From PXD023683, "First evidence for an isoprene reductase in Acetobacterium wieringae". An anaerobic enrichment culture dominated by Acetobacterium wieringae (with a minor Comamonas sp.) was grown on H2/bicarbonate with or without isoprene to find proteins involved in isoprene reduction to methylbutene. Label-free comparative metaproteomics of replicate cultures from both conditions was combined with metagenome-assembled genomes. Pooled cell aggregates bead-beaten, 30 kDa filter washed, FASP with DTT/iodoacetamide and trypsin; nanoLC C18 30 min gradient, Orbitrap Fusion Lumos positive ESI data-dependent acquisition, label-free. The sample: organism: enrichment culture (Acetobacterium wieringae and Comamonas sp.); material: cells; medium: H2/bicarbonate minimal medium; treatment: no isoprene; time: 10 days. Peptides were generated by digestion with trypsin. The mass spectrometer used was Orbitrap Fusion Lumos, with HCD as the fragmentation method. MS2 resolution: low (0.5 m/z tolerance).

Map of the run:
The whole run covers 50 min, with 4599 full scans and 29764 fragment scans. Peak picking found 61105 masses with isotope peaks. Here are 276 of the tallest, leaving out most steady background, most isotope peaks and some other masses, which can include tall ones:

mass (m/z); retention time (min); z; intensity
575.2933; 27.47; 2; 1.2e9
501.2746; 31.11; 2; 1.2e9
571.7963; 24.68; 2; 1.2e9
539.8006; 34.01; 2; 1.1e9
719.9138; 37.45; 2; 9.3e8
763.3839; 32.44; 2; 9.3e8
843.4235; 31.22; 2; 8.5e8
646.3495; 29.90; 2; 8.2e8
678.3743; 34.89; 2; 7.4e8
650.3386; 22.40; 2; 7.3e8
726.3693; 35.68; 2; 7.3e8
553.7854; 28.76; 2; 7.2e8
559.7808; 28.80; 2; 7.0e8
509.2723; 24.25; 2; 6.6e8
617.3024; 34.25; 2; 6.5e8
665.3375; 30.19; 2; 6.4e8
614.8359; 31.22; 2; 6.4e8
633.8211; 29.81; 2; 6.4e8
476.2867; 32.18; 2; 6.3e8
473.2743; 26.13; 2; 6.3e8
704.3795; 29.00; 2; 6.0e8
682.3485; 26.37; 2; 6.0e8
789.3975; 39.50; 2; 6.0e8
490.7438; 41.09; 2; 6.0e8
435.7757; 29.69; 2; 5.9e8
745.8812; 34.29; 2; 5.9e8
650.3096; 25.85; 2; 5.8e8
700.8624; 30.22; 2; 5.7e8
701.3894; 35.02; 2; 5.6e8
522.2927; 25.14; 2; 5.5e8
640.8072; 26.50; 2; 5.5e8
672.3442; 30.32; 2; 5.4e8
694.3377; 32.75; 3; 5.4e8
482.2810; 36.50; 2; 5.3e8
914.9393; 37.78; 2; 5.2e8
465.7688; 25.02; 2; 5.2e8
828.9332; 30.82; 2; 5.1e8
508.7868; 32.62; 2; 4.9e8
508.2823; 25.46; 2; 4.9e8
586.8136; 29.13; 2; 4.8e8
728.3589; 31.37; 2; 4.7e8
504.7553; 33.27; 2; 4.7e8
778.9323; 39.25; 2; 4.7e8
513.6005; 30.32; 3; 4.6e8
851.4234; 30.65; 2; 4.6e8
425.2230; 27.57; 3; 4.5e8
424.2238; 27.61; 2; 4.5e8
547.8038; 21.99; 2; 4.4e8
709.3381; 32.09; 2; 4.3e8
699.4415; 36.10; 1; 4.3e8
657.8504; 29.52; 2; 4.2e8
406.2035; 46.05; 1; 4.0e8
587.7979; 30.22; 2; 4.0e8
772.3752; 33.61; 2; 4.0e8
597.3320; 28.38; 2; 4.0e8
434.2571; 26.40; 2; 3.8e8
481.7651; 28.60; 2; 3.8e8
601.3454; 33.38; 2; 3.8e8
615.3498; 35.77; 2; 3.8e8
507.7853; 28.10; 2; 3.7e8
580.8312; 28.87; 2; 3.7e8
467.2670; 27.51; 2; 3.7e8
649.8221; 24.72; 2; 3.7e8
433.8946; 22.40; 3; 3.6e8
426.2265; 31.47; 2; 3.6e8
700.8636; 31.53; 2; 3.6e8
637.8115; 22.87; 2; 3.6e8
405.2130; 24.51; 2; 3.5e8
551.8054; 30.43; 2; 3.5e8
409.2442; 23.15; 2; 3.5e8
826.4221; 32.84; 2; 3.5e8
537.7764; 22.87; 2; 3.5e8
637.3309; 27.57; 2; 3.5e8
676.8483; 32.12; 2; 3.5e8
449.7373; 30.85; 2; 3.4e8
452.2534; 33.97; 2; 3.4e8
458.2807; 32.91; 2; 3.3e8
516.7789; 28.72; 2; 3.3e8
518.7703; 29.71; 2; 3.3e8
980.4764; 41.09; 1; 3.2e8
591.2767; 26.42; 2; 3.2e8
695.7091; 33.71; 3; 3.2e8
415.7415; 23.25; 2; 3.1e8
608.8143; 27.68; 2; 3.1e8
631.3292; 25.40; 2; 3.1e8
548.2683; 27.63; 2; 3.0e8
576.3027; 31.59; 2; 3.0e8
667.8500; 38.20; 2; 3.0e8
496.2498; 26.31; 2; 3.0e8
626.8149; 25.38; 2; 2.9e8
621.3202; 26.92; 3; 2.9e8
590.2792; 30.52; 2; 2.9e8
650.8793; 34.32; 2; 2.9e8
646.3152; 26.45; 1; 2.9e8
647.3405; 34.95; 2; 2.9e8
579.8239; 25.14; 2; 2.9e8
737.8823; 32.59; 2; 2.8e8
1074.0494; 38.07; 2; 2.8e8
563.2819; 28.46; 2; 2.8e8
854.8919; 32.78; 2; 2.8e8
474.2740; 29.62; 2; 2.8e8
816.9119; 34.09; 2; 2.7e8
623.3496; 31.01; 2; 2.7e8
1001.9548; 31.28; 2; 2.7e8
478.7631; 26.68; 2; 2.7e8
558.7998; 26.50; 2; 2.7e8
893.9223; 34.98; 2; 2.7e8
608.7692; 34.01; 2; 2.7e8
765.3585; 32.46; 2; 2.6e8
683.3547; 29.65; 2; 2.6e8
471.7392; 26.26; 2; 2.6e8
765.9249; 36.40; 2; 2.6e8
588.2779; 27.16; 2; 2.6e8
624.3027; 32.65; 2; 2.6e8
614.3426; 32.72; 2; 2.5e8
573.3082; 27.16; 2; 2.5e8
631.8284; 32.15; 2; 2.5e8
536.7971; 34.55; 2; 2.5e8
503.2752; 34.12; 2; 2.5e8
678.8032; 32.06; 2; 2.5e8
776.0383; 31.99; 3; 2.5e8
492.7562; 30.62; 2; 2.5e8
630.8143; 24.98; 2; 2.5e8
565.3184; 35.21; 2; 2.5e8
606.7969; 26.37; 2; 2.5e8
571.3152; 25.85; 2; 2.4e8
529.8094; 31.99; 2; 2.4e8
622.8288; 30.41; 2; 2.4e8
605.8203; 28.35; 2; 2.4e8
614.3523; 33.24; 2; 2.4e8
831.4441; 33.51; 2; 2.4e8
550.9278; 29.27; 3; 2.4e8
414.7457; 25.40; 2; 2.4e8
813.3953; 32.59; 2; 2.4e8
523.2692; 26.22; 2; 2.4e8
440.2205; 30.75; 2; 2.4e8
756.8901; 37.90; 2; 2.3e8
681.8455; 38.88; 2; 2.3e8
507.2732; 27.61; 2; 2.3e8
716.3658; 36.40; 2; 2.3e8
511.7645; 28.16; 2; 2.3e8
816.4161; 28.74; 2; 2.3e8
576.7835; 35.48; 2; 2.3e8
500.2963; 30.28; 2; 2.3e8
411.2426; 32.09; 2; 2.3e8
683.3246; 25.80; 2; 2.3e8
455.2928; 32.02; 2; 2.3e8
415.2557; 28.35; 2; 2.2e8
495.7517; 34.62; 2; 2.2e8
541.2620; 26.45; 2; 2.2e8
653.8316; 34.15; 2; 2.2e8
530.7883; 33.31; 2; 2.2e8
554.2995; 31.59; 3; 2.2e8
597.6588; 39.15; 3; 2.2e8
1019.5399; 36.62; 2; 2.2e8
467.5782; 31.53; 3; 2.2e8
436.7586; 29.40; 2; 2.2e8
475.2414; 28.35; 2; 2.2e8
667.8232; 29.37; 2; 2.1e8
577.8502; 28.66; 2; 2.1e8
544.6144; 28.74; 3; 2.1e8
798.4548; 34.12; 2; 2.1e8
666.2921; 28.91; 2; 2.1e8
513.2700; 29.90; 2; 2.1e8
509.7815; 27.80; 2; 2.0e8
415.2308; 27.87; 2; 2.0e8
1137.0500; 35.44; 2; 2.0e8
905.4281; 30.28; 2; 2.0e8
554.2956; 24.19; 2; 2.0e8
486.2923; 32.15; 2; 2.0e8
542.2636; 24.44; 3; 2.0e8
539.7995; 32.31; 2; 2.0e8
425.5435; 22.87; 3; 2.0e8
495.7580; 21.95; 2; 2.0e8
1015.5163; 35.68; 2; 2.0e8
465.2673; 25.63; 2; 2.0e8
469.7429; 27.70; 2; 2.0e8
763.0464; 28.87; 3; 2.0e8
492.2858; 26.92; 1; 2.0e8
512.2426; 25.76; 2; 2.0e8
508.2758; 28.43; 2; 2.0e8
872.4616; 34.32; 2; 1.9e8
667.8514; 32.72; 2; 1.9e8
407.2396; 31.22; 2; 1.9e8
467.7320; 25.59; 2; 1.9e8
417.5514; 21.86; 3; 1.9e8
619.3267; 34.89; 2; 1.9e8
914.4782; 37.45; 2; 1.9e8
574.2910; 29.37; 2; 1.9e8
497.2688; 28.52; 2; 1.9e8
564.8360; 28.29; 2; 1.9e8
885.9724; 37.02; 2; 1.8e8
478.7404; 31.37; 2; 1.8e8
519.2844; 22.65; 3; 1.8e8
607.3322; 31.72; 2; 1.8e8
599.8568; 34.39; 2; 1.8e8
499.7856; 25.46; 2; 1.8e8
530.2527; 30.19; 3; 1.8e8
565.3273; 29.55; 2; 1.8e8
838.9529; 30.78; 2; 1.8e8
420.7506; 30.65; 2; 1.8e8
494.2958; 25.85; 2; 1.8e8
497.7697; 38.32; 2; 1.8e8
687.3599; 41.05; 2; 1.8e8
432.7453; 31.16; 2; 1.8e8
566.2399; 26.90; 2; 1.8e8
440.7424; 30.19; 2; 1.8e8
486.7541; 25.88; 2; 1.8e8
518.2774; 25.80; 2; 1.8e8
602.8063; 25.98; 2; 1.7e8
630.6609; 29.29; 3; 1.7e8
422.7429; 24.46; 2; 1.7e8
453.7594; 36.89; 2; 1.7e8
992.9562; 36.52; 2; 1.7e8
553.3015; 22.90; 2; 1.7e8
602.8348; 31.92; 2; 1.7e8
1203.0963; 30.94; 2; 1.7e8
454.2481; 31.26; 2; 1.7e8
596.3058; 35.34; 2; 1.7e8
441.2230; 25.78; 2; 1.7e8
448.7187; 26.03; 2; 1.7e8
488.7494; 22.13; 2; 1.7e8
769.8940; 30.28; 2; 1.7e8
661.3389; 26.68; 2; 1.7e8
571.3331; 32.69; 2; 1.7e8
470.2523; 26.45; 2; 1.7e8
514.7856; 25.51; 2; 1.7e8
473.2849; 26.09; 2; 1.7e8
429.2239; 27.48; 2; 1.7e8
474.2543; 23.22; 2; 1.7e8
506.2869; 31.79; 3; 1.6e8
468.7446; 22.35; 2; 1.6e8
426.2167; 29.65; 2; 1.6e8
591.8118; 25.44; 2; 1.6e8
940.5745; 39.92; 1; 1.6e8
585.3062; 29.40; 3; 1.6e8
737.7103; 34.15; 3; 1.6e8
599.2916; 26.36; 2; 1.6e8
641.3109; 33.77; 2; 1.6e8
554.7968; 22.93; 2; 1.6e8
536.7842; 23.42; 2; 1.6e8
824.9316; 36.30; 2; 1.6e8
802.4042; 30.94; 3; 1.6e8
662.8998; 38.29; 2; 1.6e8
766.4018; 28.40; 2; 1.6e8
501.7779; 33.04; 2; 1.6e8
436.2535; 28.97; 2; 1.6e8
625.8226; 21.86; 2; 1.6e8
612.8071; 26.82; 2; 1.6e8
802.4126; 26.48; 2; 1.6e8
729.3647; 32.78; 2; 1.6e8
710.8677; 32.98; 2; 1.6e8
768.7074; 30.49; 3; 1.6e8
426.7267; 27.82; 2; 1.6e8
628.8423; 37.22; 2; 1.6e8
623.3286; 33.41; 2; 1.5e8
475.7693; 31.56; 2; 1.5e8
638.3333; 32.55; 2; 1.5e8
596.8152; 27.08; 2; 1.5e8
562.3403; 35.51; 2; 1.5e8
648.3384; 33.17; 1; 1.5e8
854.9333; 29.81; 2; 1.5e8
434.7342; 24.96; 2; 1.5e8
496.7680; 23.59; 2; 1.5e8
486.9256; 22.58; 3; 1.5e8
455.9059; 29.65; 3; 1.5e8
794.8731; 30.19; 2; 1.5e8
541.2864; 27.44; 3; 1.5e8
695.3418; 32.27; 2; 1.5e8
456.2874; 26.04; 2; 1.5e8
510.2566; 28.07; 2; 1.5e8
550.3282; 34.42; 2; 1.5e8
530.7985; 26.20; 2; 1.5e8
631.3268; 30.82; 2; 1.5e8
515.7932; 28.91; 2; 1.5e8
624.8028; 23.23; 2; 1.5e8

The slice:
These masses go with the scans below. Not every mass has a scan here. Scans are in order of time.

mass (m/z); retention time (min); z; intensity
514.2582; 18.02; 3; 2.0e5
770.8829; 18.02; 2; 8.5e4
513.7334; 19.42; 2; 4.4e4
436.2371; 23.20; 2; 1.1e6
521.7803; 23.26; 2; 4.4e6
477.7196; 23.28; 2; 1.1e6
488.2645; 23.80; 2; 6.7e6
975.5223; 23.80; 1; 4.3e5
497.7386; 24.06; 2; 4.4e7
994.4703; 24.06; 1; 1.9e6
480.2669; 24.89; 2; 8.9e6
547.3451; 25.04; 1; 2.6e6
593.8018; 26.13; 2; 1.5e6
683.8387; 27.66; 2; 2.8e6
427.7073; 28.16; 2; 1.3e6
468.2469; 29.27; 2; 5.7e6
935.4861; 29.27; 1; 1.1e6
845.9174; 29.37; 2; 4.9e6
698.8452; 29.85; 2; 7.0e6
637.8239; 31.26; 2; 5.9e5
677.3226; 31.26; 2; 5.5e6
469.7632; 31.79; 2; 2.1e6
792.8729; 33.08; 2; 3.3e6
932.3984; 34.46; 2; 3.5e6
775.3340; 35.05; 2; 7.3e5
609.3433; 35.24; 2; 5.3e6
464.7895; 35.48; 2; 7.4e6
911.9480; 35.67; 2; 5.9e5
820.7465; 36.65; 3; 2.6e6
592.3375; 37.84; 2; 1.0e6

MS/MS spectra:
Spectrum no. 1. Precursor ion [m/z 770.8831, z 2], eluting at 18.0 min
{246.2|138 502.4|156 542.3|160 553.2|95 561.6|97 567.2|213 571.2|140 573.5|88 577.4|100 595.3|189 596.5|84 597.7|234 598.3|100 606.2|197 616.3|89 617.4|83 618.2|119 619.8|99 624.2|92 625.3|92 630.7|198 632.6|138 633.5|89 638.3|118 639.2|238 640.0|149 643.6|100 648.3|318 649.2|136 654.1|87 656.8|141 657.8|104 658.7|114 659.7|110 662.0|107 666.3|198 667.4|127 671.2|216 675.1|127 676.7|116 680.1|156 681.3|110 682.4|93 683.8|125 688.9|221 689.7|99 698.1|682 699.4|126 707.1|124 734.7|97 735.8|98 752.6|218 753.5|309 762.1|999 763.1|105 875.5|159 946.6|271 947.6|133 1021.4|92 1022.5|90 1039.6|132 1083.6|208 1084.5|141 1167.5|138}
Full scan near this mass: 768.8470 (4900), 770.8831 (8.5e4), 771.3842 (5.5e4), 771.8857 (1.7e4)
Annotated peaks: y(2) at 246.2 | y(4) at 502.4 | y(5) at 617.4 | y(7) at 875.5 | y(8) at 946.6 | y(9) at 1083.6 | y(9)²⁺ at 542.3 | b(5) at 595.3 | b(6) at 666.3 | b(10) at 1167.5 | b(12)²⁺ at 698.1 | b(9)-H2O at 1021.4 | a(5) at 567.2 | a(6) at 638.3 | b(6)-H2O or b(11)²⁺ at 648.3 | parent-H2O²⁺ at 762.1 | y(8) 13C at 947.6 | y(9) 13C at 1084.5
Possible sequences:
  EAEQHAEEDKKVK (confidence 99%)

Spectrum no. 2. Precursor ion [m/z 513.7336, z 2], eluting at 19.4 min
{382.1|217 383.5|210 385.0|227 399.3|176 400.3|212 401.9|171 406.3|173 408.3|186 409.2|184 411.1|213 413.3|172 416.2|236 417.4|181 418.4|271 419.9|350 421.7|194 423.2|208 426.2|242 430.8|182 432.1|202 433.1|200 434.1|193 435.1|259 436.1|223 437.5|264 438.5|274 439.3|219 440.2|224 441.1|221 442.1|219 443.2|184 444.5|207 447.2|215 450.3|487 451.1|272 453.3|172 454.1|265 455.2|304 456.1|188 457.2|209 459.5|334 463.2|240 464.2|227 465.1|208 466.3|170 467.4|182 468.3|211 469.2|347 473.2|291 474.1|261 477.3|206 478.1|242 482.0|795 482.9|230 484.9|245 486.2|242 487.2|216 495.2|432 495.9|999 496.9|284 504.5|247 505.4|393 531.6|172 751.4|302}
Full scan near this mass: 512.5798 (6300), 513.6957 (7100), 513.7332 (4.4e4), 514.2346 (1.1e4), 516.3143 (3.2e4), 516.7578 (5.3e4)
Annotated peaks: y(3) at 408.3 | y(6) at 751.4
Possible sequences:
  M(+15.99)KDDLM(+15.99)NK (confidence 90%)

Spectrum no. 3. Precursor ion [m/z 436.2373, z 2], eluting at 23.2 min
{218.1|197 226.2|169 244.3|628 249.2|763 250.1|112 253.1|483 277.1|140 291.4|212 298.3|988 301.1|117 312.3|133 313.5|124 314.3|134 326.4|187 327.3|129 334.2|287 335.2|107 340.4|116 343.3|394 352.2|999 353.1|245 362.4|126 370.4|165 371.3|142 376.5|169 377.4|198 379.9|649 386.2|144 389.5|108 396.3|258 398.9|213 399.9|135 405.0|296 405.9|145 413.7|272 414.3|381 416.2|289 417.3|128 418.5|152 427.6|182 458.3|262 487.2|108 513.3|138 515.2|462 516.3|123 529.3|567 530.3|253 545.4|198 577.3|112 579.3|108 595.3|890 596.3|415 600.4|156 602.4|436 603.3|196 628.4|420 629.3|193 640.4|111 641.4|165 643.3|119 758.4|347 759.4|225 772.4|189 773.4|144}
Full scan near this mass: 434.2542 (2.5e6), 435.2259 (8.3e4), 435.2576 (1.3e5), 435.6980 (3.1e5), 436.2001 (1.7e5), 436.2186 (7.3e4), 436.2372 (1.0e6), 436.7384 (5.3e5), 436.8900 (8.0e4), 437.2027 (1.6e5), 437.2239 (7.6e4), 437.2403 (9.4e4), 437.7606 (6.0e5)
Annotated peaks: y(2) at 244.3 | y(3) at 343.3 | y(4) at 458.3 | y(5) at 595.3 | y(5)²⁺ at 298.3 | y(6) at 758.4 | y(6)²⁺ at 379.9 | b(2) at 277.1 | b(3) at 414.3 | b(4) at 529.3 | b(5) at 628.4 | y(2)-H2O at 226.2 | b(3)-H2O at 396.3 | a(2) at 249.2 | a(3) at 386.2 | b(4) 13C at 530.3 | y(5) 13C at 596.3 | b(5) 13C at 629.3
Possible sequences:
  LYHDVPK (confidence 98%)

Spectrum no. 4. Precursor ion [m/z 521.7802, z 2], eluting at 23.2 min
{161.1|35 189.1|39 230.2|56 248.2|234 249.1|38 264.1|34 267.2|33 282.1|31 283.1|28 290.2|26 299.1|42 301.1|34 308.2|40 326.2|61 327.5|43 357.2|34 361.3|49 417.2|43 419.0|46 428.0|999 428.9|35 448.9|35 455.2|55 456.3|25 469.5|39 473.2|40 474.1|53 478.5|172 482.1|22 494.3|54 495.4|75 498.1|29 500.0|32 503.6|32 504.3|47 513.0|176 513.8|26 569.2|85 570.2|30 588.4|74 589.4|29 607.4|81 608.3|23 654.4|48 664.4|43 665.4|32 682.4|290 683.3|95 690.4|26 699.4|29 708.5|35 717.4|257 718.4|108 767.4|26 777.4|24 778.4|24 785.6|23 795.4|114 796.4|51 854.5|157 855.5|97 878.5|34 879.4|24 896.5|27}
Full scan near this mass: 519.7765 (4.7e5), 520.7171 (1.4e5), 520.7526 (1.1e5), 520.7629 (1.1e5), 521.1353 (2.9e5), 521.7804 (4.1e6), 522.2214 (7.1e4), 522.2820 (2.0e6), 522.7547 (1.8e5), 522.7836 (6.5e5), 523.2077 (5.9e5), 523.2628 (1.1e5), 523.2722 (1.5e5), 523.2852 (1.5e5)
Annotated peaks: y(2) at 248.2 | y(3) at 361.3 | y(5) at 588.4 | y(6) at 717.4 | y(7) at 854.5 | y(7)²⁺ at 428.0 | y(8)²⁺ at 478.5 | b(2) at 189.1 | b(3) at 326.2 | b(4) at 455.2 | b(5) at 569.2 | b(6) at 682.4 | b(7) at 795.4 | b(8) at 896.5 | y(2)-H2O at 230.2 | y(6)-H2O at 699.4 | b(3)-H2O at 308.2 | b(6)-H2O at 664.4 | b(7)-H2O at 777.4 | b(8)-H2O at 878.5 | a(2) at 161.1 | a(6) at 654.4 | a(7) at 767.4 | parent-H2O²⁺ at 513.0 | b(5) 13C at 570.2 | y(5) 13C at 589.4 | b(6) 13C at 683.3 | y(6) 13C at 718.4 | b(7) 13C at 796.4 | y(7) 13C at 855.5
Possible sequences:
  STHENLITK (confidence 99%)

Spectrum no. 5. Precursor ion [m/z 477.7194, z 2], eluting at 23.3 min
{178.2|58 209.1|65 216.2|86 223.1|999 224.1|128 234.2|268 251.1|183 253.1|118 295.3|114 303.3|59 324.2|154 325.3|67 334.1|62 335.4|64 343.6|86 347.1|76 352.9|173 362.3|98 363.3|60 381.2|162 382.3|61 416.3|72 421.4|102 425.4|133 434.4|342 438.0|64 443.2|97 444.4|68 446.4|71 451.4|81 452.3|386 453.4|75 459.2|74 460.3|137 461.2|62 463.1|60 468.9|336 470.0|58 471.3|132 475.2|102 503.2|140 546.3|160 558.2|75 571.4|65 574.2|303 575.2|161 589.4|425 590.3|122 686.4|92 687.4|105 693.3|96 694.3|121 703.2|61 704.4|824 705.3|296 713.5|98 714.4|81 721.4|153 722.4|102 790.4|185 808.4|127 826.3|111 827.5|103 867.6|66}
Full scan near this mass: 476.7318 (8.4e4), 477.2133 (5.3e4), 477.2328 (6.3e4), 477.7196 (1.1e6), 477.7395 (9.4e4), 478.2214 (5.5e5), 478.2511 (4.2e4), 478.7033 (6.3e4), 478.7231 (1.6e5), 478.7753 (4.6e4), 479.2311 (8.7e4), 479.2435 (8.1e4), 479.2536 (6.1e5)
Annotated peaks: y(2) at 234.2 | y(3) at 381.2 | y(4) at 452.3 | y(5) at 589.4 | y(5)²⁺ at 295.3 | y(6) at 704.4 | y(6)²⁺ at 352.9 | y(7)²⁺ at 434.4 | b(2) at 251.1 | b(4) at 503.2 | b(5) at 574.2 | b(6) at 721.4 | b(7) at 808.4 | y(2)-H2O at 216.2 | y(5)-H2O at 571.4 | y(6)-H2O at 686.4 | y(6)-NH3 at 687.4 | b(6)-H2O at 703.2 | b(7)-H2O at 790.4 | a(2) at 223.1 | a(4) at 475.2 | a(5) at 546.3 | a(6) at 693.3 | parent-H2O²⁺ at 468.9 | y(4) 13C at 453.4 | y(5) 13C at 590.3 | y(6) 13C at 705.3
Possible sequences:
  SYDHAFSK (confidence 99%)

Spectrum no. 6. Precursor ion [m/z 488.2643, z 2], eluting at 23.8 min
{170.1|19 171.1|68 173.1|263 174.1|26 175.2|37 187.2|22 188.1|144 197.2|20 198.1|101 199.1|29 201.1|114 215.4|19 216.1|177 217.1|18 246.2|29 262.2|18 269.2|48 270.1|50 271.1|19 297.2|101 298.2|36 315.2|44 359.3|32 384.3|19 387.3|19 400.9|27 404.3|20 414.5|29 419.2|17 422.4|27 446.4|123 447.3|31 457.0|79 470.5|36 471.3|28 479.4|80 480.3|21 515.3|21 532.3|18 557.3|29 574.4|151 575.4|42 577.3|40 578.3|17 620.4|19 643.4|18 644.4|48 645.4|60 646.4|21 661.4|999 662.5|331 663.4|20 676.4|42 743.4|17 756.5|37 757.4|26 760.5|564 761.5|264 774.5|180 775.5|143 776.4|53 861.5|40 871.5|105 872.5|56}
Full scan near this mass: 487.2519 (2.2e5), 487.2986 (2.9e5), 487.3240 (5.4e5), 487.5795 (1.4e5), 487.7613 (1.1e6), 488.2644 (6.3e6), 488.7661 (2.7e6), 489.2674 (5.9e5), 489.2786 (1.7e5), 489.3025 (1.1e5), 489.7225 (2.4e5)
Annotated peaks: y(1) at 175.2 | y(2) at 246.2 | y(3) at 359.3 | y(4) at 446.4 | y(5) at 574.4 | y(6) at 661.4 | y(7) at 760.5 | y(8) at 861.5 | b(2) at 216.1 | b(3) at 315.2 | y(5)-NH3 at 557.3 | y(6)-NH3 at 644.4 | b(2)-H2O at 198.1 | b(3)-H2O at 297.2 | b(4)-H2O at 384.3 | a(2) at 188.1 | parent-H2O²⁺ at 479.4 | y(4) 13C at 447.3 | y(5) 13C at 575.4 | y(6) 13C at 662.5 | y(7) 13C at 761.5
Possible sequences:
  NTVSQSIAR (confidence 99%)

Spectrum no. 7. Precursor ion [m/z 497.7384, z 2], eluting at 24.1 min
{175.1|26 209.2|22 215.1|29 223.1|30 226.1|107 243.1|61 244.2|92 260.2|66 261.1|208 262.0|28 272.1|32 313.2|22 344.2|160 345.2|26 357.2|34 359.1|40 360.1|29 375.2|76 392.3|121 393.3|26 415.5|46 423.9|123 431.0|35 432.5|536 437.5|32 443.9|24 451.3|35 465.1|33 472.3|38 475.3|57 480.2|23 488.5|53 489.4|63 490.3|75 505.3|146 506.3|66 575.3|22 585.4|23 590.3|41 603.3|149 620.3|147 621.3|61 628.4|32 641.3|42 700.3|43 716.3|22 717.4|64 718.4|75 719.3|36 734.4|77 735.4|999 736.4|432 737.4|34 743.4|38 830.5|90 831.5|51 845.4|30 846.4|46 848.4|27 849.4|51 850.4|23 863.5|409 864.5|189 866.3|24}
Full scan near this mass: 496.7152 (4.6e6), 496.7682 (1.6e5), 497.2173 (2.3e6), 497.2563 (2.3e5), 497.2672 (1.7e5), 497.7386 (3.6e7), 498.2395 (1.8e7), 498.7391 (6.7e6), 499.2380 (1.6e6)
Annotated peaks: y(2) at 261.1 | y(3) at 392.3 | y(4) at 505.3 | y(5) at 620.3 | y(6) at 735.4 | y(7) at 863.5 | y(7)²⁺ at 432.5 | b(2) at 260.2 | b(4) at 490.3 | b(5) at 603.3 | b(6) at 734.4 | b(7) at 848.4 | y(2)-NH3 at 244.2 | y(6)-NH3 at 718.4 | y(7)-H2O at 845.4 | y(7)-NH3 at 846.4 | b(3)-H2O at 357.2 | b(4)-H2O at 472.3 | b(5)-H2O at 585.4 | b(6)-H2O at 716.3 | b(7)-H2O at 830.5 | a(5) at 575.3 | y(3) 13C at 393.3 | y(4) 13C at 506.3 | y(5) 13C at 621.3 | y(6)-NH3 13C at 719.3 | y(6) 13C at 736.4 | y(7) 13C at 864.5
Possible sequences:
  MKDDLMNK (confidence 99%)

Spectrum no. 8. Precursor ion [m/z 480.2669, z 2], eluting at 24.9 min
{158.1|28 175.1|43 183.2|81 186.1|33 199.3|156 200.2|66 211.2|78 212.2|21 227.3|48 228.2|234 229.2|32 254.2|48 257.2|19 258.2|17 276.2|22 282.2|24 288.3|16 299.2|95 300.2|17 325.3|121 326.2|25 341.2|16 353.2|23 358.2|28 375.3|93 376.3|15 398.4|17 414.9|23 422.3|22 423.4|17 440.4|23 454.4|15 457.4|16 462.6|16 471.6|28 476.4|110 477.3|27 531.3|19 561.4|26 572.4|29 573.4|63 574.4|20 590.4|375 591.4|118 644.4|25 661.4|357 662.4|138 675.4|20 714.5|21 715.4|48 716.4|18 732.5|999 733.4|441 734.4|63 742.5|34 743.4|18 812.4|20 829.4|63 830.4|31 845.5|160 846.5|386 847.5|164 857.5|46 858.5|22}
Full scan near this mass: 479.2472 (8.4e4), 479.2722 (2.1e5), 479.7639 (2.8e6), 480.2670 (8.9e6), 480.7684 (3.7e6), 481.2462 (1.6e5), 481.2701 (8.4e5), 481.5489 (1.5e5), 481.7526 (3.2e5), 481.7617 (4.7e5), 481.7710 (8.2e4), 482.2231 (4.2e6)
Annotated peaks: y(1) at 175.1 | y(2) at 288.3 | y(3) at 375.3 | y(4) at 476.4 | y(5) at 590.4 | y(6) at 661.4 | y(7) at 732.5 | y(8) at 846.5 | b(2) at 228.2 | b(3) at 299.2 | y(1)-NH3 at 158.1 | y(5)-H2O at 572.4 | y(5)-NH3 at 573.4 | y(7)-H2O at 714.5 | y(7)-NH3 at 715.4 | y(8)-NH3 at 829.4 | b(2)-NH3 at 211.2 | b(3)-NH3 at 282.2 | b(4)-NH3 at 353.2 | y(3) 13C at 376.3 | y(4) 13C at 477.3 | y(5)-NH3 13C at 574.4 | y(5) 13C at 591.4 | y(6) 13C at 662.4 | y(7)-NH3 13C at 716.4 | y(7) 13C at 733.4 | y(8)-NH3 13C at 830.4 | y(8) 13C at 847.5
Possible sequences:
  LNAANTSLR (confidence 99%)

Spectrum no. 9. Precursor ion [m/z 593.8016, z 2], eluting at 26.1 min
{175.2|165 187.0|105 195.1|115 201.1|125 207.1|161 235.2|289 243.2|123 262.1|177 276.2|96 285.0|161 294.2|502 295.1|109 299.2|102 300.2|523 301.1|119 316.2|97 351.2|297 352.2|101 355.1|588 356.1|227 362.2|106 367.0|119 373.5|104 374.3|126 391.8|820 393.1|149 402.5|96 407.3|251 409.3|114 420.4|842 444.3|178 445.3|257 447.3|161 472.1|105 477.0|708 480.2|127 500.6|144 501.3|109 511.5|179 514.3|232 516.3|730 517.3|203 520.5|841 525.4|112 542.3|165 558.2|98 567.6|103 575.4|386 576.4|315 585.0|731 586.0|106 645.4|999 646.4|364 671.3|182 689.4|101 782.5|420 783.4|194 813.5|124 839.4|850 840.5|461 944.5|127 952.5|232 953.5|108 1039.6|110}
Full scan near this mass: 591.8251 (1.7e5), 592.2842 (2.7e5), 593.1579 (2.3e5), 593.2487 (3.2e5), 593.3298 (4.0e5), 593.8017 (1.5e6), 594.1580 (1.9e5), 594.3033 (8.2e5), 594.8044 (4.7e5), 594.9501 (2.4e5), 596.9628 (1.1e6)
Annotated peaks: y(1) at 175.2 | y(3) at 374.3 | y(4) at 445.3 | y(5) at 516.3 | y(6) at 645.4 | y(7) at 782.5 | y(7)²⁺ at 391.8 | y(8) at 839.4 | y(8)²⁺ at 420.4 | y(9) at 952.5 | y(9)²⁺ at 477.0 | y(10) at 1039.6 | y(10)²⁺ at 520.5 | b(2) at 235.2 | b(5) at 542.3 | b(6) at 671.3 | b(8) at 813.5 | a(2) at 207.1 | a(5) at 514.3 | parent-H2O²⁺ at 585.0 | y(5) 13C at 517.3 | y(6) 13C at 646.4 | y(7) 13C at 783.4 | y(8) 13C at 840.5 | y(9) 13C at 953.5
Possible sequences:
  FSLGHEAAAQR (confidence 99%)

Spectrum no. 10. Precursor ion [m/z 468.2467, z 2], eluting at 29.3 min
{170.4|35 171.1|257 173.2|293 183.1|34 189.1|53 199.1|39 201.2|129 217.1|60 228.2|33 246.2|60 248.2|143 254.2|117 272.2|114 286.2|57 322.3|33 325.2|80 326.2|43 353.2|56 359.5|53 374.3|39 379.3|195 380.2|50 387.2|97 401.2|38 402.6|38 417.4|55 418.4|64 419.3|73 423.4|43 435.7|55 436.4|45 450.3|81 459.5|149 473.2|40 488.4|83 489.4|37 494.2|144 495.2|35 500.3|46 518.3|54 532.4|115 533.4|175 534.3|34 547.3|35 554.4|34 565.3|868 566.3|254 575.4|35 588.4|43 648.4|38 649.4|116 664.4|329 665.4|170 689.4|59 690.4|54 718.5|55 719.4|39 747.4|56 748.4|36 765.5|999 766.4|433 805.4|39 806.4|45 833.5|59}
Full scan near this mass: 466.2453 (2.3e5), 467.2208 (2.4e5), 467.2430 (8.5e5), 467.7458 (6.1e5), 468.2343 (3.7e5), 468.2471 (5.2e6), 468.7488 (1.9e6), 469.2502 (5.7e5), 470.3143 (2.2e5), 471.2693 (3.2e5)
Annotated peaks: y(2) at 248.2 | y(3) at 379.3 | y(4) at 494.2 | y(5) at 565.3 | y(6) at 664.4 | y(7) at 765.5 | b(2) at 171.1 | b(3) at 272.2 | y(5)-H2O at 547.3 | y(7)-H2O at 747.4 | b(3)-H2O at 254.2 | b(4)-H2O at 353.2 | parent-H2O²⁺ at 459.5 | y(3) 13C at 380.2 | y(4) 13C at 495.2 | y(5) 13C at 566.3 | y(6) 13C at 665.4 | y(7) 13C at 766.4
Possible sequences:
  GITVADMTK (confidence 99%)

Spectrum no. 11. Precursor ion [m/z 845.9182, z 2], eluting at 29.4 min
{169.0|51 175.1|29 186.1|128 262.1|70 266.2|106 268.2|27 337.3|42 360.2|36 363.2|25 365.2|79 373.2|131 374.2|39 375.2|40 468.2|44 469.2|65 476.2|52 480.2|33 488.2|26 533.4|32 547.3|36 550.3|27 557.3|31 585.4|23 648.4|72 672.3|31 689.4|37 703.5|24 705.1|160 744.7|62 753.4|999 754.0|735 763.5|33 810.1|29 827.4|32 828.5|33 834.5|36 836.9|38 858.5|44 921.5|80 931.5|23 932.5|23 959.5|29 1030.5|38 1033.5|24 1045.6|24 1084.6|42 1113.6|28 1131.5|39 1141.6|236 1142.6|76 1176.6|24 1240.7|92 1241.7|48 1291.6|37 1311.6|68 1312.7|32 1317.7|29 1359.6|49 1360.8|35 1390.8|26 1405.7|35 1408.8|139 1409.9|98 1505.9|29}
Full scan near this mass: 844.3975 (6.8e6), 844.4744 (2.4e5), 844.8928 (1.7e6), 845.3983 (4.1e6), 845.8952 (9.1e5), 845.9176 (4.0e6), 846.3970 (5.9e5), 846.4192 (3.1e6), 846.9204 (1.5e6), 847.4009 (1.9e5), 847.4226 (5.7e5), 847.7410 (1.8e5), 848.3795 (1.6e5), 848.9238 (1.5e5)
Annotated peaks: y(2) at 262.1 | y(3) at 375.2 | y(4) at 476.2 | y(5) at 547.3 | y(6) at 648.4 | y(7) at 763.5 | y(8) at 834.5 | y(9) at 921.5 | y(10) at 1084.6 | y(11) at 1141.6 | y(12) at 1240.7 | y(13) at 1311.6 | y(14) at 1408.8 | y(14)²⁺ at 705.1 | y(15) at 1505.9 | y(15)²⁺ at 753.4 | b(2) at 186.1 | b(6) at 550.3 | y(14)-H2O at 1390.8 | b(2)-NH3 at 169.0 | b(3)-NH3 at 266.2 | b(4)-NH3 at 363.2 | b(6)-NH3 at 533.4 | y(11) 13C at 1142.6 | y(12) 13C at 1241.7 | y(13) 13C at 1312.7 | y(14) 13C at 1409.9
Possible sequences:
  ANPPAVGYSADTATLDK (confidence 99%)

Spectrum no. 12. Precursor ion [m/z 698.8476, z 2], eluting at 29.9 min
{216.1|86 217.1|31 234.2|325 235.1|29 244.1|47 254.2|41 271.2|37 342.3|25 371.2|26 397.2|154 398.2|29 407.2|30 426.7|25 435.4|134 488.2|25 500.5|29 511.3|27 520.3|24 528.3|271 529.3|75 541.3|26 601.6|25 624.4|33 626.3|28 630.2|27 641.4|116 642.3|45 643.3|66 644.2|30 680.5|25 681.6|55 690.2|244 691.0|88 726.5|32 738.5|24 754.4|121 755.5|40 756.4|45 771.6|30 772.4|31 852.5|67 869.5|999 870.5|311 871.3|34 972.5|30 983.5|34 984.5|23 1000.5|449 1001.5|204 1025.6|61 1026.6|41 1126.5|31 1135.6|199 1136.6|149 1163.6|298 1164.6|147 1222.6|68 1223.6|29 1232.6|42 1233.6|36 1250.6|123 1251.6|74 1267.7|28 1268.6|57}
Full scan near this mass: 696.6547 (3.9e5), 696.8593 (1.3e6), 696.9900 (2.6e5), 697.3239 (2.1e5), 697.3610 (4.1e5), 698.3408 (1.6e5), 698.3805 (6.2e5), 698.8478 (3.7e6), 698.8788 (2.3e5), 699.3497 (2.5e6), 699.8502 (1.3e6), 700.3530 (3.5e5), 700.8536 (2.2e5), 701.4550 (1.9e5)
Annotated peaks: y(2) at 234.2 | y(3) at 397.2 | y(5) at 643.3 | y(6) at 756.4 | y(7) at 869.5 | y(9) at 1126.5 | b(2) at 271.2 | b(5) at 641.4 | b(6) at 754.4 | b(8) at 1000.5 | b(9) at 1163.6 | b(10) at 1250.6 | y(2)-H2O at 216.1 | y(5)-NH3 at 626.3 | b(2)-NH3 at 254.2 | b(5)-NH3 at 624.4 | b(8)-NH3 at 983.5 | b(10)-H2O at 1232.6 | a(3) at 371.2 | a(8) at 972.5 | a(9) at 1135.6 | a(10) at 1222.6 | y(7)²⁺ or b(7)²⁺ at 435.4 | y(4) or b(4) at 528.3 | parent-H2O²⁺ at 690.2 | y(3) 13C at 398.2 | b(5) 13C at 642.3 | y(5) 13C at 644.2 | b(6) 13C at 755.5 | y(7) 13C at 870.5 | b(8)-NH3 13C at 984.5 | b(8) 13C at 1001.5 | b(9) 13C at 1164.6 | b(10) 13C at 1251.6
Possible sequences:
  NRQELLDMYSK (confidence 99%)

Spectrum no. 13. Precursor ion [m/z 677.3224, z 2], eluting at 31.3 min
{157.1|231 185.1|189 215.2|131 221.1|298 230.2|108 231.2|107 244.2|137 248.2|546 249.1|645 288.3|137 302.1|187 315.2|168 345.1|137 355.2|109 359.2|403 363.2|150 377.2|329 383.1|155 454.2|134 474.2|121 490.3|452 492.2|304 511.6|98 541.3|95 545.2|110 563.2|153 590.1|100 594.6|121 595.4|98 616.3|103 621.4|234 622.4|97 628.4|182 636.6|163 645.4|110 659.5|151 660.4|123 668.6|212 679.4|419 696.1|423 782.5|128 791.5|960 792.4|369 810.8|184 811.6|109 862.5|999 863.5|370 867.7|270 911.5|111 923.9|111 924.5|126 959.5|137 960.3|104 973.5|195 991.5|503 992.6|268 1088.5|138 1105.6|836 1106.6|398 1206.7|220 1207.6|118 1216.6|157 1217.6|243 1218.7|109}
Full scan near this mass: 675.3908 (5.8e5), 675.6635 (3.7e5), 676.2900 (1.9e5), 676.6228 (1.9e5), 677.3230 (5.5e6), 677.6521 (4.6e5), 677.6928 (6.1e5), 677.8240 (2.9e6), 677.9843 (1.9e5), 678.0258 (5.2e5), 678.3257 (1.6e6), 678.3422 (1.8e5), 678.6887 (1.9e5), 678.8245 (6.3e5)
Annotated peaks: y(2) at 248.2 | y(3) at 377.2 | y(4) at 490.3 | y(5) at 621.4 | y(7) at 791.5 | y(8) at 862.5 | y(9) at 991.5 | y(10) at 1105.6 | y(11) at 1206.7 | b(2) at 249.1 | b(3) at 363.2 | b(4) at 492.2 | b(5) at 563.2 | y(3)-H2O at 359.2 | y(9)-H2O at 973.5 | b(3)-H2O at 345.1 | b(4)-H2O at 474.2 | b(5)-H2O at 545.2 | b(9)-H2O at 959.5 | a(2) at 221.1 | b(10)-H2O or y(10)-NH3 at 1088.5 | parent-H2O²⁺ at 668.6 | y(5) 13C at 622.4 | y(7) 13C at 792.4 | y(8) 13C at 863.5 | y(9) 13C at 992.6
Possible sequences:
  M(+15.99)TNEALGMIETK (confidence 99%)

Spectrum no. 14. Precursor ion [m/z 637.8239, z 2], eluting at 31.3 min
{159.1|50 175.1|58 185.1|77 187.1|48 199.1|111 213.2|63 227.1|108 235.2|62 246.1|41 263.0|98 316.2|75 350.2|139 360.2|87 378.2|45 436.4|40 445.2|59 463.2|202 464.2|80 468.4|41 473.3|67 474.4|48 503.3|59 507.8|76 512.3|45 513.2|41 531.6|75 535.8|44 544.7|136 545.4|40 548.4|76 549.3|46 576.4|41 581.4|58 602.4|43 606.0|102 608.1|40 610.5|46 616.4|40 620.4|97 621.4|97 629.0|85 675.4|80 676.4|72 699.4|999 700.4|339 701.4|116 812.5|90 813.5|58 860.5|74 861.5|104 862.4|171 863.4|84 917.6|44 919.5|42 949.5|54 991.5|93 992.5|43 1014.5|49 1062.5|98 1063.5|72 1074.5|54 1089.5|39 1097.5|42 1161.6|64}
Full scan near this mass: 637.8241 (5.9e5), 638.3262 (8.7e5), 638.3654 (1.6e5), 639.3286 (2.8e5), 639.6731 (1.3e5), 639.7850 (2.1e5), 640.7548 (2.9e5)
Annotated peaks: y(1) at 175.1 | y(3) at 360.2 | y(4) at 473.3 | y(5) at 602.4 | y(6) at 699.4 | y(6)²⁺ at 350.2 | y(7) at 812.5 | y(9) at 1074.5 | y(10) at 1161.6 | y(10)²⁺ at 581.4 | b(3) at 316.2 | b(4) at 463.2 | b(5) at 576.4 | b(4)-H2O at 445.2 | a(5) at 548.4 | parent-H2O²⁺ at 629.0 | b(4) 13C at 464.2 | y(6) 13C at 700.4 | y(7) 13C at 813.5
Possible sequences:
  ISDM(+15.99)IPELQGR (confidence 99%)

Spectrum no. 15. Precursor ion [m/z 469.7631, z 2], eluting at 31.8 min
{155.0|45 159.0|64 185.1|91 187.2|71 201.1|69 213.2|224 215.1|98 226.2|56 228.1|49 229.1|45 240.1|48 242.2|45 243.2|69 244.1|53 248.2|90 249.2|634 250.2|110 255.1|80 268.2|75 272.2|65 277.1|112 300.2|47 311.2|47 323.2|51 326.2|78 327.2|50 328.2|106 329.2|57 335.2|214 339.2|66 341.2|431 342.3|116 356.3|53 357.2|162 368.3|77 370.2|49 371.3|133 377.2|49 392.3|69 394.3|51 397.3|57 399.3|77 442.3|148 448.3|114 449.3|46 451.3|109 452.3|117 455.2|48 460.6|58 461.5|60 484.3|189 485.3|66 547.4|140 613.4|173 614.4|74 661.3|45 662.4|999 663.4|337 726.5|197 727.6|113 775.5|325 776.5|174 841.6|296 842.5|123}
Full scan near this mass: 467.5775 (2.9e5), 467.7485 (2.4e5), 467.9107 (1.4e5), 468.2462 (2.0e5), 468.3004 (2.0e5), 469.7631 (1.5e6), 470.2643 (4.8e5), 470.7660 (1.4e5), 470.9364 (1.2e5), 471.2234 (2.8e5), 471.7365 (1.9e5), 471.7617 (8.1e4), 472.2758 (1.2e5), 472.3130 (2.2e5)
Annotated peaks: y(2) at 248.2 | y(3) at 335.2 | y(4) at 448.3 | y(5) at 547.4 | y(6) at 662.4 | y(7) at 775.5 | b(2) at 277.1 | b(3) at 392.3 | a(2) at 249.2 | y(4) 13C at 449.3 | y(6) 13C at 663.4 | y(7) 13C at 776.5
Possible sequences:
  YLDVLSTK (confidence 99%)

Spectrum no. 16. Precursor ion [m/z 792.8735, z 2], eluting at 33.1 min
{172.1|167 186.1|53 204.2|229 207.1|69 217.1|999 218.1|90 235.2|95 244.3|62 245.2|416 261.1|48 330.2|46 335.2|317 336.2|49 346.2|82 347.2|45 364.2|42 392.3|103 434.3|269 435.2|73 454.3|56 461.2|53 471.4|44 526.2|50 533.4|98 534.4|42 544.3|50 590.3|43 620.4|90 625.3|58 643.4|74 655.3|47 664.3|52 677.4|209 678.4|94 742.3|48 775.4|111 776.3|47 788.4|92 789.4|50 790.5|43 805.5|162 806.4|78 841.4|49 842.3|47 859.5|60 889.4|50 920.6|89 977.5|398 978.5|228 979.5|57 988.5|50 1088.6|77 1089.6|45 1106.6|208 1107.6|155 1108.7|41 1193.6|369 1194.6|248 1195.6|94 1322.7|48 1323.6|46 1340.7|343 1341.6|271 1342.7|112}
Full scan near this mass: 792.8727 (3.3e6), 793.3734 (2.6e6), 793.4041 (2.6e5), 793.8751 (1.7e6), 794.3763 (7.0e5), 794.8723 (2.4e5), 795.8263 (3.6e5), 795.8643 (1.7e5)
Annotated peaks: y(2) at 204.2 | y(3) at 335.2 | y(4) at 434.3 | y(5) at 533.4 | y(6) at 620.4 | y(7) at 677.4 | y(8) at 805.5 | y(9) at 920.6 | y(10) at 977.5 | y(11) at 1106.6 | y(12) at 1193.6 | y(13) at 1340.7 | b(2) at 245.2 | b(3) at 392.3 | y(2)-H2O at 186.1 | y(8)-NH3 at 788.4 | y(11)-H2O at 1088.6 | y(13)-H2O at 1322.7 | b(4)-H2O at 461.2 | b(5)-H2O at 590.3 | a(2) at 217.1 | a(3) at 364.2 | y(4) 13C at 435.2 | y(5) 13C at 534.4 | y(7) 13C at 678.4 | y(8)-NH3 13C at 789.4 | y(8) 13C at 806.4 | y(10) 13C at 978.5 | y(11) 13C at 1107.6 | y(12) 13C at 1194.6 | y(13) 13C at 1341.6
Possible sequences:
  MIFSEGDQGSVVMGK (confidence 99%)

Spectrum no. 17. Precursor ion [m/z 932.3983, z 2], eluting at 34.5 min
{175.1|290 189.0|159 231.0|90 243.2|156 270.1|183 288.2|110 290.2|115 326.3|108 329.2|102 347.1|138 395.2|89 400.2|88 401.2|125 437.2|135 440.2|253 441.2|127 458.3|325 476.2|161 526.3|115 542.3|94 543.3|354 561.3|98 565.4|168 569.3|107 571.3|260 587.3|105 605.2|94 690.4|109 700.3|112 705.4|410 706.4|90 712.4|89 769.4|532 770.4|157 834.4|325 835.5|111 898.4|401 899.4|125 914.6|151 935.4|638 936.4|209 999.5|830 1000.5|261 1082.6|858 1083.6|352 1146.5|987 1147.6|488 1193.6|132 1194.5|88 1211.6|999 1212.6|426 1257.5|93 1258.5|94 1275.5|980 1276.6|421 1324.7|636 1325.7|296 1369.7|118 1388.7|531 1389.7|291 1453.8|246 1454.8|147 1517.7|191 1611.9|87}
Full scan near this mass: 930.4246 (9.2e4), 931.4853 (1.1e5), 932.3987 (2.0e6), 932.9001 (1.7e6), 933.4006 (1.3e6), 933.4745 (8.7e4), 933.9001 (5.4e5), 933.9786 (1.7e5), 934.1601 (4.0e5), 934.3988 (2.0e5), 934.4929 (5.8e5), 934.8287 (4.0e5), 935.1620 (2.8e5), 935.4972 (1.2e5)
Annotated peaks: y(1) at 175.1 | y(2) at 290.2 | y(3) at 437.2 | y(4) at 565.4 | y(5) at 712.4 | y(6) at 769.4 | y(7) at 898.4 | y(8) at 999.5 | y(9) at 1146.5 | y(10) at 1275.5 | y(11) at 1388.7 | y(12) at 1517.7 | b(2) at 189.0 | b(4) at 347.1 | b(5) at 476.2 | y(10)-H2O at 1257.5 | y(10)-NH3 at 1258.5 | b(4)-H2O at 329.2 | b(5)-H2O at 458.3 | b(6)-H2O at 571.3 | b(7)-H2O at 700.3 | a(6) at 561.3 | a(7) at 690.4 | y(6) 13C at 770.4 | y(7) 13C at 899.4 | y(8) 13C at 1000.5 | y(9) 13C at 1147.6 | y(10) 13C at 1276.6 | y(11) 13C at 1389.7
Possible sequences:
  GMGTELEFTEGM(+15.99)QFDR (confidence 99%)

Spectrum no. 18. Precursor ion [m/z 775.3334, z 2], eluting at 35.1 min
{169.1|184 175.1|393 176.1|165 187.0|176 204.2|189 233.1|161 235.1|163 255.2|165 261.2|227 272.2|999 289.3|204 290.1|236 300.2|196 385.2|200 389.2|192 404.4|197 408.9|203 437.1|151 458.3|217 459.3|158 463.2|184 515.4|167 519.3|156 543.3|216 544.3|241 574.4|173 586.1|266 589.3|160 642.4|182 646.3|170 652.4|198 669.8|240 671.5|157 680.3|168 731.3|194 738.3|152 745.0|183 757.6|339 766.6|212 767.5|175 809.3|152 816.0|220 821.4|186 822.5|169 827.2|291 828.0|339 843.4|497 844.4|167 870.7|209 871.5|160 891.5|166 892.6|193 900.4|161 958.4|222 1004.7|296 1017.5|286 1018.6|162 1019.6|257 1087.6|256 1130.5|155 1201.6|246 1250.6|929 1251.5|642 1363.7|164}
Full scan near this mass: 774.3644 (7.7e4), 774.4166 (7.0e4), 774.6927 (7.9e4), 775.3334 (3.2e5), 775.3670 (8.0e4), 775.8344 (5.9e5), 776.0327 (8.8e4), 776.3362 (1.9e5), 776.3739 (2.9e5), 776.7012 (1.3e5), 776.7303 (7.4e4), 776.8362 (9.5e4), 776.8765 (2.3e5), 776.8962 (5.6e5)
Annotated peaks: y(1) at 175.1 | y(2) at 289.3 | y(3) at 404.4 | y(5) at 680.3 | y(6) at 843.4 | y(7) at 958.4 | y(8) at 1087.6 | y(8)²⁺ at 544.3 | y(9) at 1250.6 | y(10) at 1363.7 | b(2) at 300.2 | b(3) at 463.2 | b(4)-H2O at 574.4 | a(2) at 272.2 | parent-H2O²⁺ at 766.6 | y(6) 13C at 844.4 | y(9) 13C at 1251.5
Possible sequences:
  WIYEDYEFDNR (confidence 99%)

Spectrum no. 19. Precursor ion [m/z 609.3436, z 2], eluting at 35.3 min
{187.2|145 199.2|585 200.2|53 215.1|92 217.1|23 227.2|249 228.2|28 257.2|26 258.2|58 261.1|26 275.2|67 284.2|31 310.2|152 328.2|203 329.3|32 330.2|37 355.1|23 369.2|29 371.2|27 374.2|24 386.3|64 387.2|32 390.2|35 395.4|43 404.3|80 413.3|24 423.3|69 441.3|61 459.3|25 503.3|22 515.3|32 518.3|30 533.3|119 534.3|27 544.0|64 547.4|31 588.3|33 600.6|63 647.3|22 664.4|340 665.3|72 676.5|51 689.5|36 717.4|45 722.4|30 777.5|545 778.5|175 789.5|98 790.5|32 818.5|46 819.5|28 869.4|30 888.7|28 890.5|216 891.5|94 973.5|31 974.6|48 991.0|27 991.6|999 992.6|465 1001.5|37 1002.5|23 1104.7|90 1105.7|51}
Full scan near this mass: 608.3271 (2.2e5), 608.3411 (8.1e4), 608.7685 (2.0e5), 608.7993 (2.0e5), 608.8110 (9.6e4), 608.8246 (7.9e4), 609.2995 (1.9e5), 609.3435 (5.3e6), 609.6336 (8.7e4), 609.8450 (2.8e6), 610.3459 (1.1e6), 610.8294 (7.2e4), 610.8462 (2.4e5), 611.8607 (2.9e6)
Annotated peaks: y(2) at 275.2 | y(3) at 404.3 | y(4) at 533.3 | y(5) at 664.4 | y(6) at 777.5 | y(7) at 890.5 | y(8) at 991.6 | y(9) at 1104.7 | b(2) at 227.2 | b(3) at 328.2 | b(4) at 441.3 | y(2)-H2O at 257.2 | y(2)-NH3 at 258.2 | y(3)-H2O at 386.3 | y(4)-H2O at 515.3 | y(5)-NH3 at 647.3 | y(8)-H2O at 973.5 | y(8)-NH3 at 974.6 | b(3)-H2O at 310.2 | b(4)-H2O at 423.3 | a(2) at 199.2 | a(4) at 413.3 | y(4) 13C at 534.3 | y(5) 13C at 665.3 | y(6) 13C at 778.5 | y(7) 13C at 891.5 | y(8) 13C at 992.6 | y(9) 13C at 1105.7
Possible sequences:
  IITILMEEQK (confidence 99%)

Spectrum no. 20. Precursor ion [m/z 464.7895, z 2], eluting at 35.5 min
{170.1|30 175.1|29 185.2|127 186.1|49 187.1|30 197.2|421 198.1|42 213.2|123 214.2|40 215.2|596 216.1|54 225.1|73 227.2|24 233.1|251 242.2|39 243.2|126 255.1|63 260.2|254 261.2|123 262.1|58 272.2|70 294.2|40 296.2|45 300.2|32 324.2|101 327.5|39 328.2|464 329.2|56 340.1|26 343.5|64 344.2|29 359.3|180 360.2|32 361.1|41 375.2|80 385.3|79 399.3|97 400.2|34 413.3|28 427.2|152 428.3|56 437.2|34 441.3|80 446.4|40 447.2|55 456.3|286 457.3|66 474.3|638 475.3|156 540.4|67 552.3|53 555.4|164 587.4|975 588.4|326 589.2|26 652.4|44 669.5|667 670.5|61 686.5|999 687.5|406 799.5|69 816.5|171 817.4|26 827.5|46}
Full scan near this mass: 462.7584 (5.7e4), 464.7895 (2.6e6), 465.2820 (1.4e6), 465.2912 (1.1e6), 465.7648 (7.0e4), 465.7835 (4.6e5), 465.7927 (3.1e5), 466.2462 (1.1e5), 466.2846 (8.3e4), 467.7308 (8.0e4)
Annotated peaks: y(2) at 260.2 | y(3) at 359.3 | y(4) at 474.3 | y(5) at 587.4 | y(6) at 686.5 | y(7) at 799.5 | b(2) at 243.2 | b(6) at 669.5 | b(2)-H2O at 225.1 | b(3)-H2O at 324.2 | b(4)-H2O at 437.2 | b(5)-H2O at 552.3 | a(2) at 215.2 | y(3) 13C at 360.2 | y(4) 13C at 475.3 | y(5) 13C at 588.4 | b(6) 13C at 670.5 | y(6) 13C at 687.5
Possible sequences:
  EIVLDVIK (confidence 95%)

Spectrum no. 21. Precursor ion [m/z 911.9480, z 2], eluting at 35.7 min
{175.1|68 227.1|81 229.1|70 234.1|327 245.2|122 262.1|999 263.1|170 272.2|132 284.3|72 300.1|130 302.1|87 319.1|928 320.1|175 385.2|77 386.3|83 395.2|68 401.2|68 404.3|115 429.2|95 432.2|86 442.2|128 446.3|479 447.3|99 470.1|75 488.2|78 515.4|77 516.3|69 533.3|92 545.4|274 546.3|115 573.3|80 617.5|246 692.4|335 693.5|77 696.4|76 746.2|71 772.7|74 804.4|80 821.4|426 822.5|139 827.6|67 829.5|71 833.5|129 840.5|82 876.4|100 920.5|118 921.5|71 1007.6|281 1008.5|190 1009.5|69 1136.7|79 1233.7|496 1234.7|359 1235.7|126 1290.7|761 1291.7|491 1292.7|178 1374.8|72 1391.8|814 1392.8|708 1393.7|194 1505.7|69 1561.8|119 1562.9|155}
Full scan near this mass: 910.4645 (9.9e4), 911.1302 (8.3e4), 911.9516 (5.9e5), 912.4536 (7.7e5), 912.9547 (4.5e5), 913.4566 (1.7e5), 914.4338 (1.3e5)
Annotated peaks: y(5) at 446.3 | y(6) at 545.4 | y(7) at 692.4 | y(8) at 821.4 | y(9) at 920.5 | y(10) at 1007.6 | y(11) at 1136.7 | y(12) at 1233.7 | y(12)²⁺ at 617.5 | y(13) at 1290.7 | y(14) at 1391.8 | y(14)²⁺ at 696.4 | y(16) at 1561.8 | b(2) at 262.1 | b(3) at 319.1 | b(4) at 432.2 | b(5) at 533.3 | y(5)-NH3 at 429.2 | y(8)-NH3 at 804.4 | y(14)-NH3 at 1374.8 | y(16)-H2O²⁺ at 772.7 | b(2)-NH3 at 245.2 | b(3)-NH3 at 302.1 | b(5)-H2O at 515.4 | b(6)-NH3 at 573.3 | a(2) at 234.1 | a(4) at 404.3 | y(5) 13C at 447.3 | y(6) 13C at 546.3 | y(7) 13C at 693.5 | y(8) 13C at 822.5 | y(9) 13C at 921.5 | y(10) 13C at 1008.5 | y(12) 13C at 1234.7 | y(13) 13C at 1291.7 | y(14) 13C at 1392.8
Possible sequences:
  NFGITGPESVEFVGGNAK (confidence 99%)

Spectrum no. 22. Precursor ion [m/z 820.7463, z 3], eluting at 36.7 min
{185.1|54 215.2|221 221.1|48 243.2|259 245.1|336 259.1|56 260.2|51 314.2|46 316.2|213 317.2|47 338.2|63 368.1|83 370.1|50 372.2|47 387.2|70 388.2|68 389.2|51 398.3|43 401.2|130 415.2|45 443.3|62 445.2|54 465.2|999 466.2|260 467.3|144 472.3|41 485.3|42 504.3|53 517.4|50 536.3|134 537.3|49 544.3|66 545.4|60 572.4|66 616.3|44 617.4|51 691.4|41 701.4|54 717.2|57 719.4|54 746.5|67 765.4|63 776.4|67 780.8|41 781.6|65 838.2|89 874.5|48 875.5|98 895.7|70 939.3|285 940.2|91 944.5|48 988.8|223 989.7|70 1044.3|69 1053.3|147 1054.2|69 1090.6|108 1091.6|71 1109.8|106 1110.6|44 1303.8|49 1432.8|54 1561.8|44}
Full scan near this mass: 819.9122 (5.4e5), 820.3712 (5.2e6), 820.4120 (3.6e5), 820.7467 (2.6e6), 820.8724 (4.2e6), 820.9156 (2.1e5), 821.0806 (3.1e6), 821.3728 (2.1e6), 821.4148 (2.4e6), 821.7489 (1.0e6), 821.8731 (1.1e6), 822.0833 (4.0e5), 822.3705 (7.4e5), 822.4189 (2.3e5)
Annotated peaks: y(4) at 504.3 | y(5) at 617.4 | y(6) at 746.5 | y(7) at 874.5 | y(9) at 1090.6 | y(11) at 1303.8 | y(12) at 1432.8 | y(12)²⁺ at 717.2 | y(13) at 1561.8 | y(13)²⁺ at 781.6 | y(14)²⁺ at 838.2 | y(15)²⁺ at 895.7 | y(16)²⁺ at 939.3 | y(17)²⁺ at 988.8 | y(18)²⁺ at 1053.3 | y(19)²⁺ at 1109.8 | b(4) at 485.3 | y(3)-NH3 at 372.2 | b(3)-H2O at 338.2 | a(2) at 215.2 | y(9) 13C at 1091.6
Possible sequences:
  EIIEVSDLEENVSEKEIDELK (confidence 99%)

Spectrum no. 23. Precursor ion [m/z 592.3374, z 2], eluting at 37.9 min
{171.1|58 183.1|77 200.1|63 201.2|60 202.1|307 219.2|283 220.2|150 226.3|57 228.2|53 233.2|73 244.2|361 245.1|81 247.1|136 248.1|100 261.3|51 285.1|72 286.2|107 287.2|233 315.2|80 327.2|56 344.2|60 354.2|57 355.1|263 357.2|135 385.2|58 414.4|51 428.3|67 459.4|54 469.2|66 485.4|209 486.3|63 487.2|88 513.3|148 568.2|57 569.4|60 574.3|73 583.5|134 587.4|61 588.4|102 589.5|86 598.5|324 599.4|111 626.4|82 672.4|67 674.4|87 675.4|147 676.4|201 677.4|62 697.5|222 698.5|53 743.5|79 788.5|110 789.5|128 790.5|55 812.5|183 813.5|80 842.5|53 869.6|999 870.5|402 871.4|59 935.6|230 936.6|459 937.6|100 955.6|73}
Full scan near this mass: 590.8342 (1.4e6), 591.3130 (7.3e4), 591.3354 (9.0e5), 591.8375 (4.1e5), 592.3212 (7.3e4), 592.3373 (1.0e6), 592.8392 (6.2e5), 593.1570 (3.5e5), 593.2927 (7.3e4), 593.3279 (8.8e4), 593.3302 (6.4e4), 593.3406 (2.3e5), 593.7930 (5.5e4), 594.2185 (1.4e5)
Annotated peaks: y(2) at 244.2 | y(3) at 357.2 | y(4) at 428.3 | y(5) at 485.4 | y(6) at 598.5 | y(7) at 697.5 | y(8) at 812.5 | y(9) at 869.6 | b(3) at 202.1 | b(4) at 315.2 | b(6) at 487.2 | y(2)-H2O at 226.3 | b(5)-H2O at 354.2 | b(6)-H2O at 469.2 | b(7)-H2O at 568.2 | a(4) at 287.2 | a(5) at 344.2 | parent-H2O²⁺ at 583.5 | y(5) 13C at 486.3 | y(6) 13C at 599.4 | y(7) 13C at 698.5 | y(8) 13C at 813.5 | y(9) 13C at 870.5
Possible sequences:
  SGGLGDVLGALPK (confidence 99%)

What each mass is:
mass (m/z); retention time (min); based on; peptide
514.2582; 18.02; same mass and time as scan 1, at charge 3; EAEQHAEEDKKVK
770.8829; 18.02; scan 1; EAEQHAEEDKKVK
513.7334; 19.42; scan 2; M(+15.99)KDDLM(+15.99)NK
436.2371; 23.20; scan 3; LYHDVPK
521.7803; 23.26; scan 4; STHENLITK
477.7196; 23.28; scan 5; SYDHAFSK
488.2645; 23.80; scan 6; NTVSQSIAR
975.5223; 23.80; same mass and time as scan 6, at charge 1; NTVSQSIAR
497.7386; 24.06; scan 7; MKDDLMNK
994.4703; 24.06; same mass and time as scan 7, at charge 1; MKDDLMNK
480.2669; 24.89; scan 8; LNAANTSLR
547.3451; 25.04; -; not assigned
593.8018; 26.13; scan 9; FSLGHEAAAQR
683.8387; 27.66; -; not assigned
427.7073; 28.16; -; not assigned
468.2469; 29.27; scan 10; GITVADMTK
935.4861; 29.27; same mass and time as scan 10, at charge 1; GITVADMTK
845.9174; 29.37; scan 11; ANPPAVGYSADTATLDK
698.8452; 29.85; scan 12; NRQELLDMYSK
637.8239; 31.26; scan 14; ISDM(+15.99)IPELQGR
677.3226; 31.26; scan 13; M(+15.99)TNEALGMIETK
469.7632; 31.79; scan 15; YLDVLSTK
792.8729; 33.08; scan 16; MIFSEGDQGSVVMGK
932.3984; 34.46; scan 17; GMGTELEFTEGM(+15.99)QFDR
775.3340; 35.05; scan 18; WIYEDYEFDNR
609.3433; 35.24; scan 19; IITILMEEQK
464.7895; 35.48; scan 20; EIVLDVIK
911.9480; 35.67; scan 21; NFGITGPESVEFVGGNAK
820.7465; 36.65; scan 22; EIIEVSDLEENVSEKEIDELK
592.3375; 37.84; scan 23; SGGLGDVLGALPK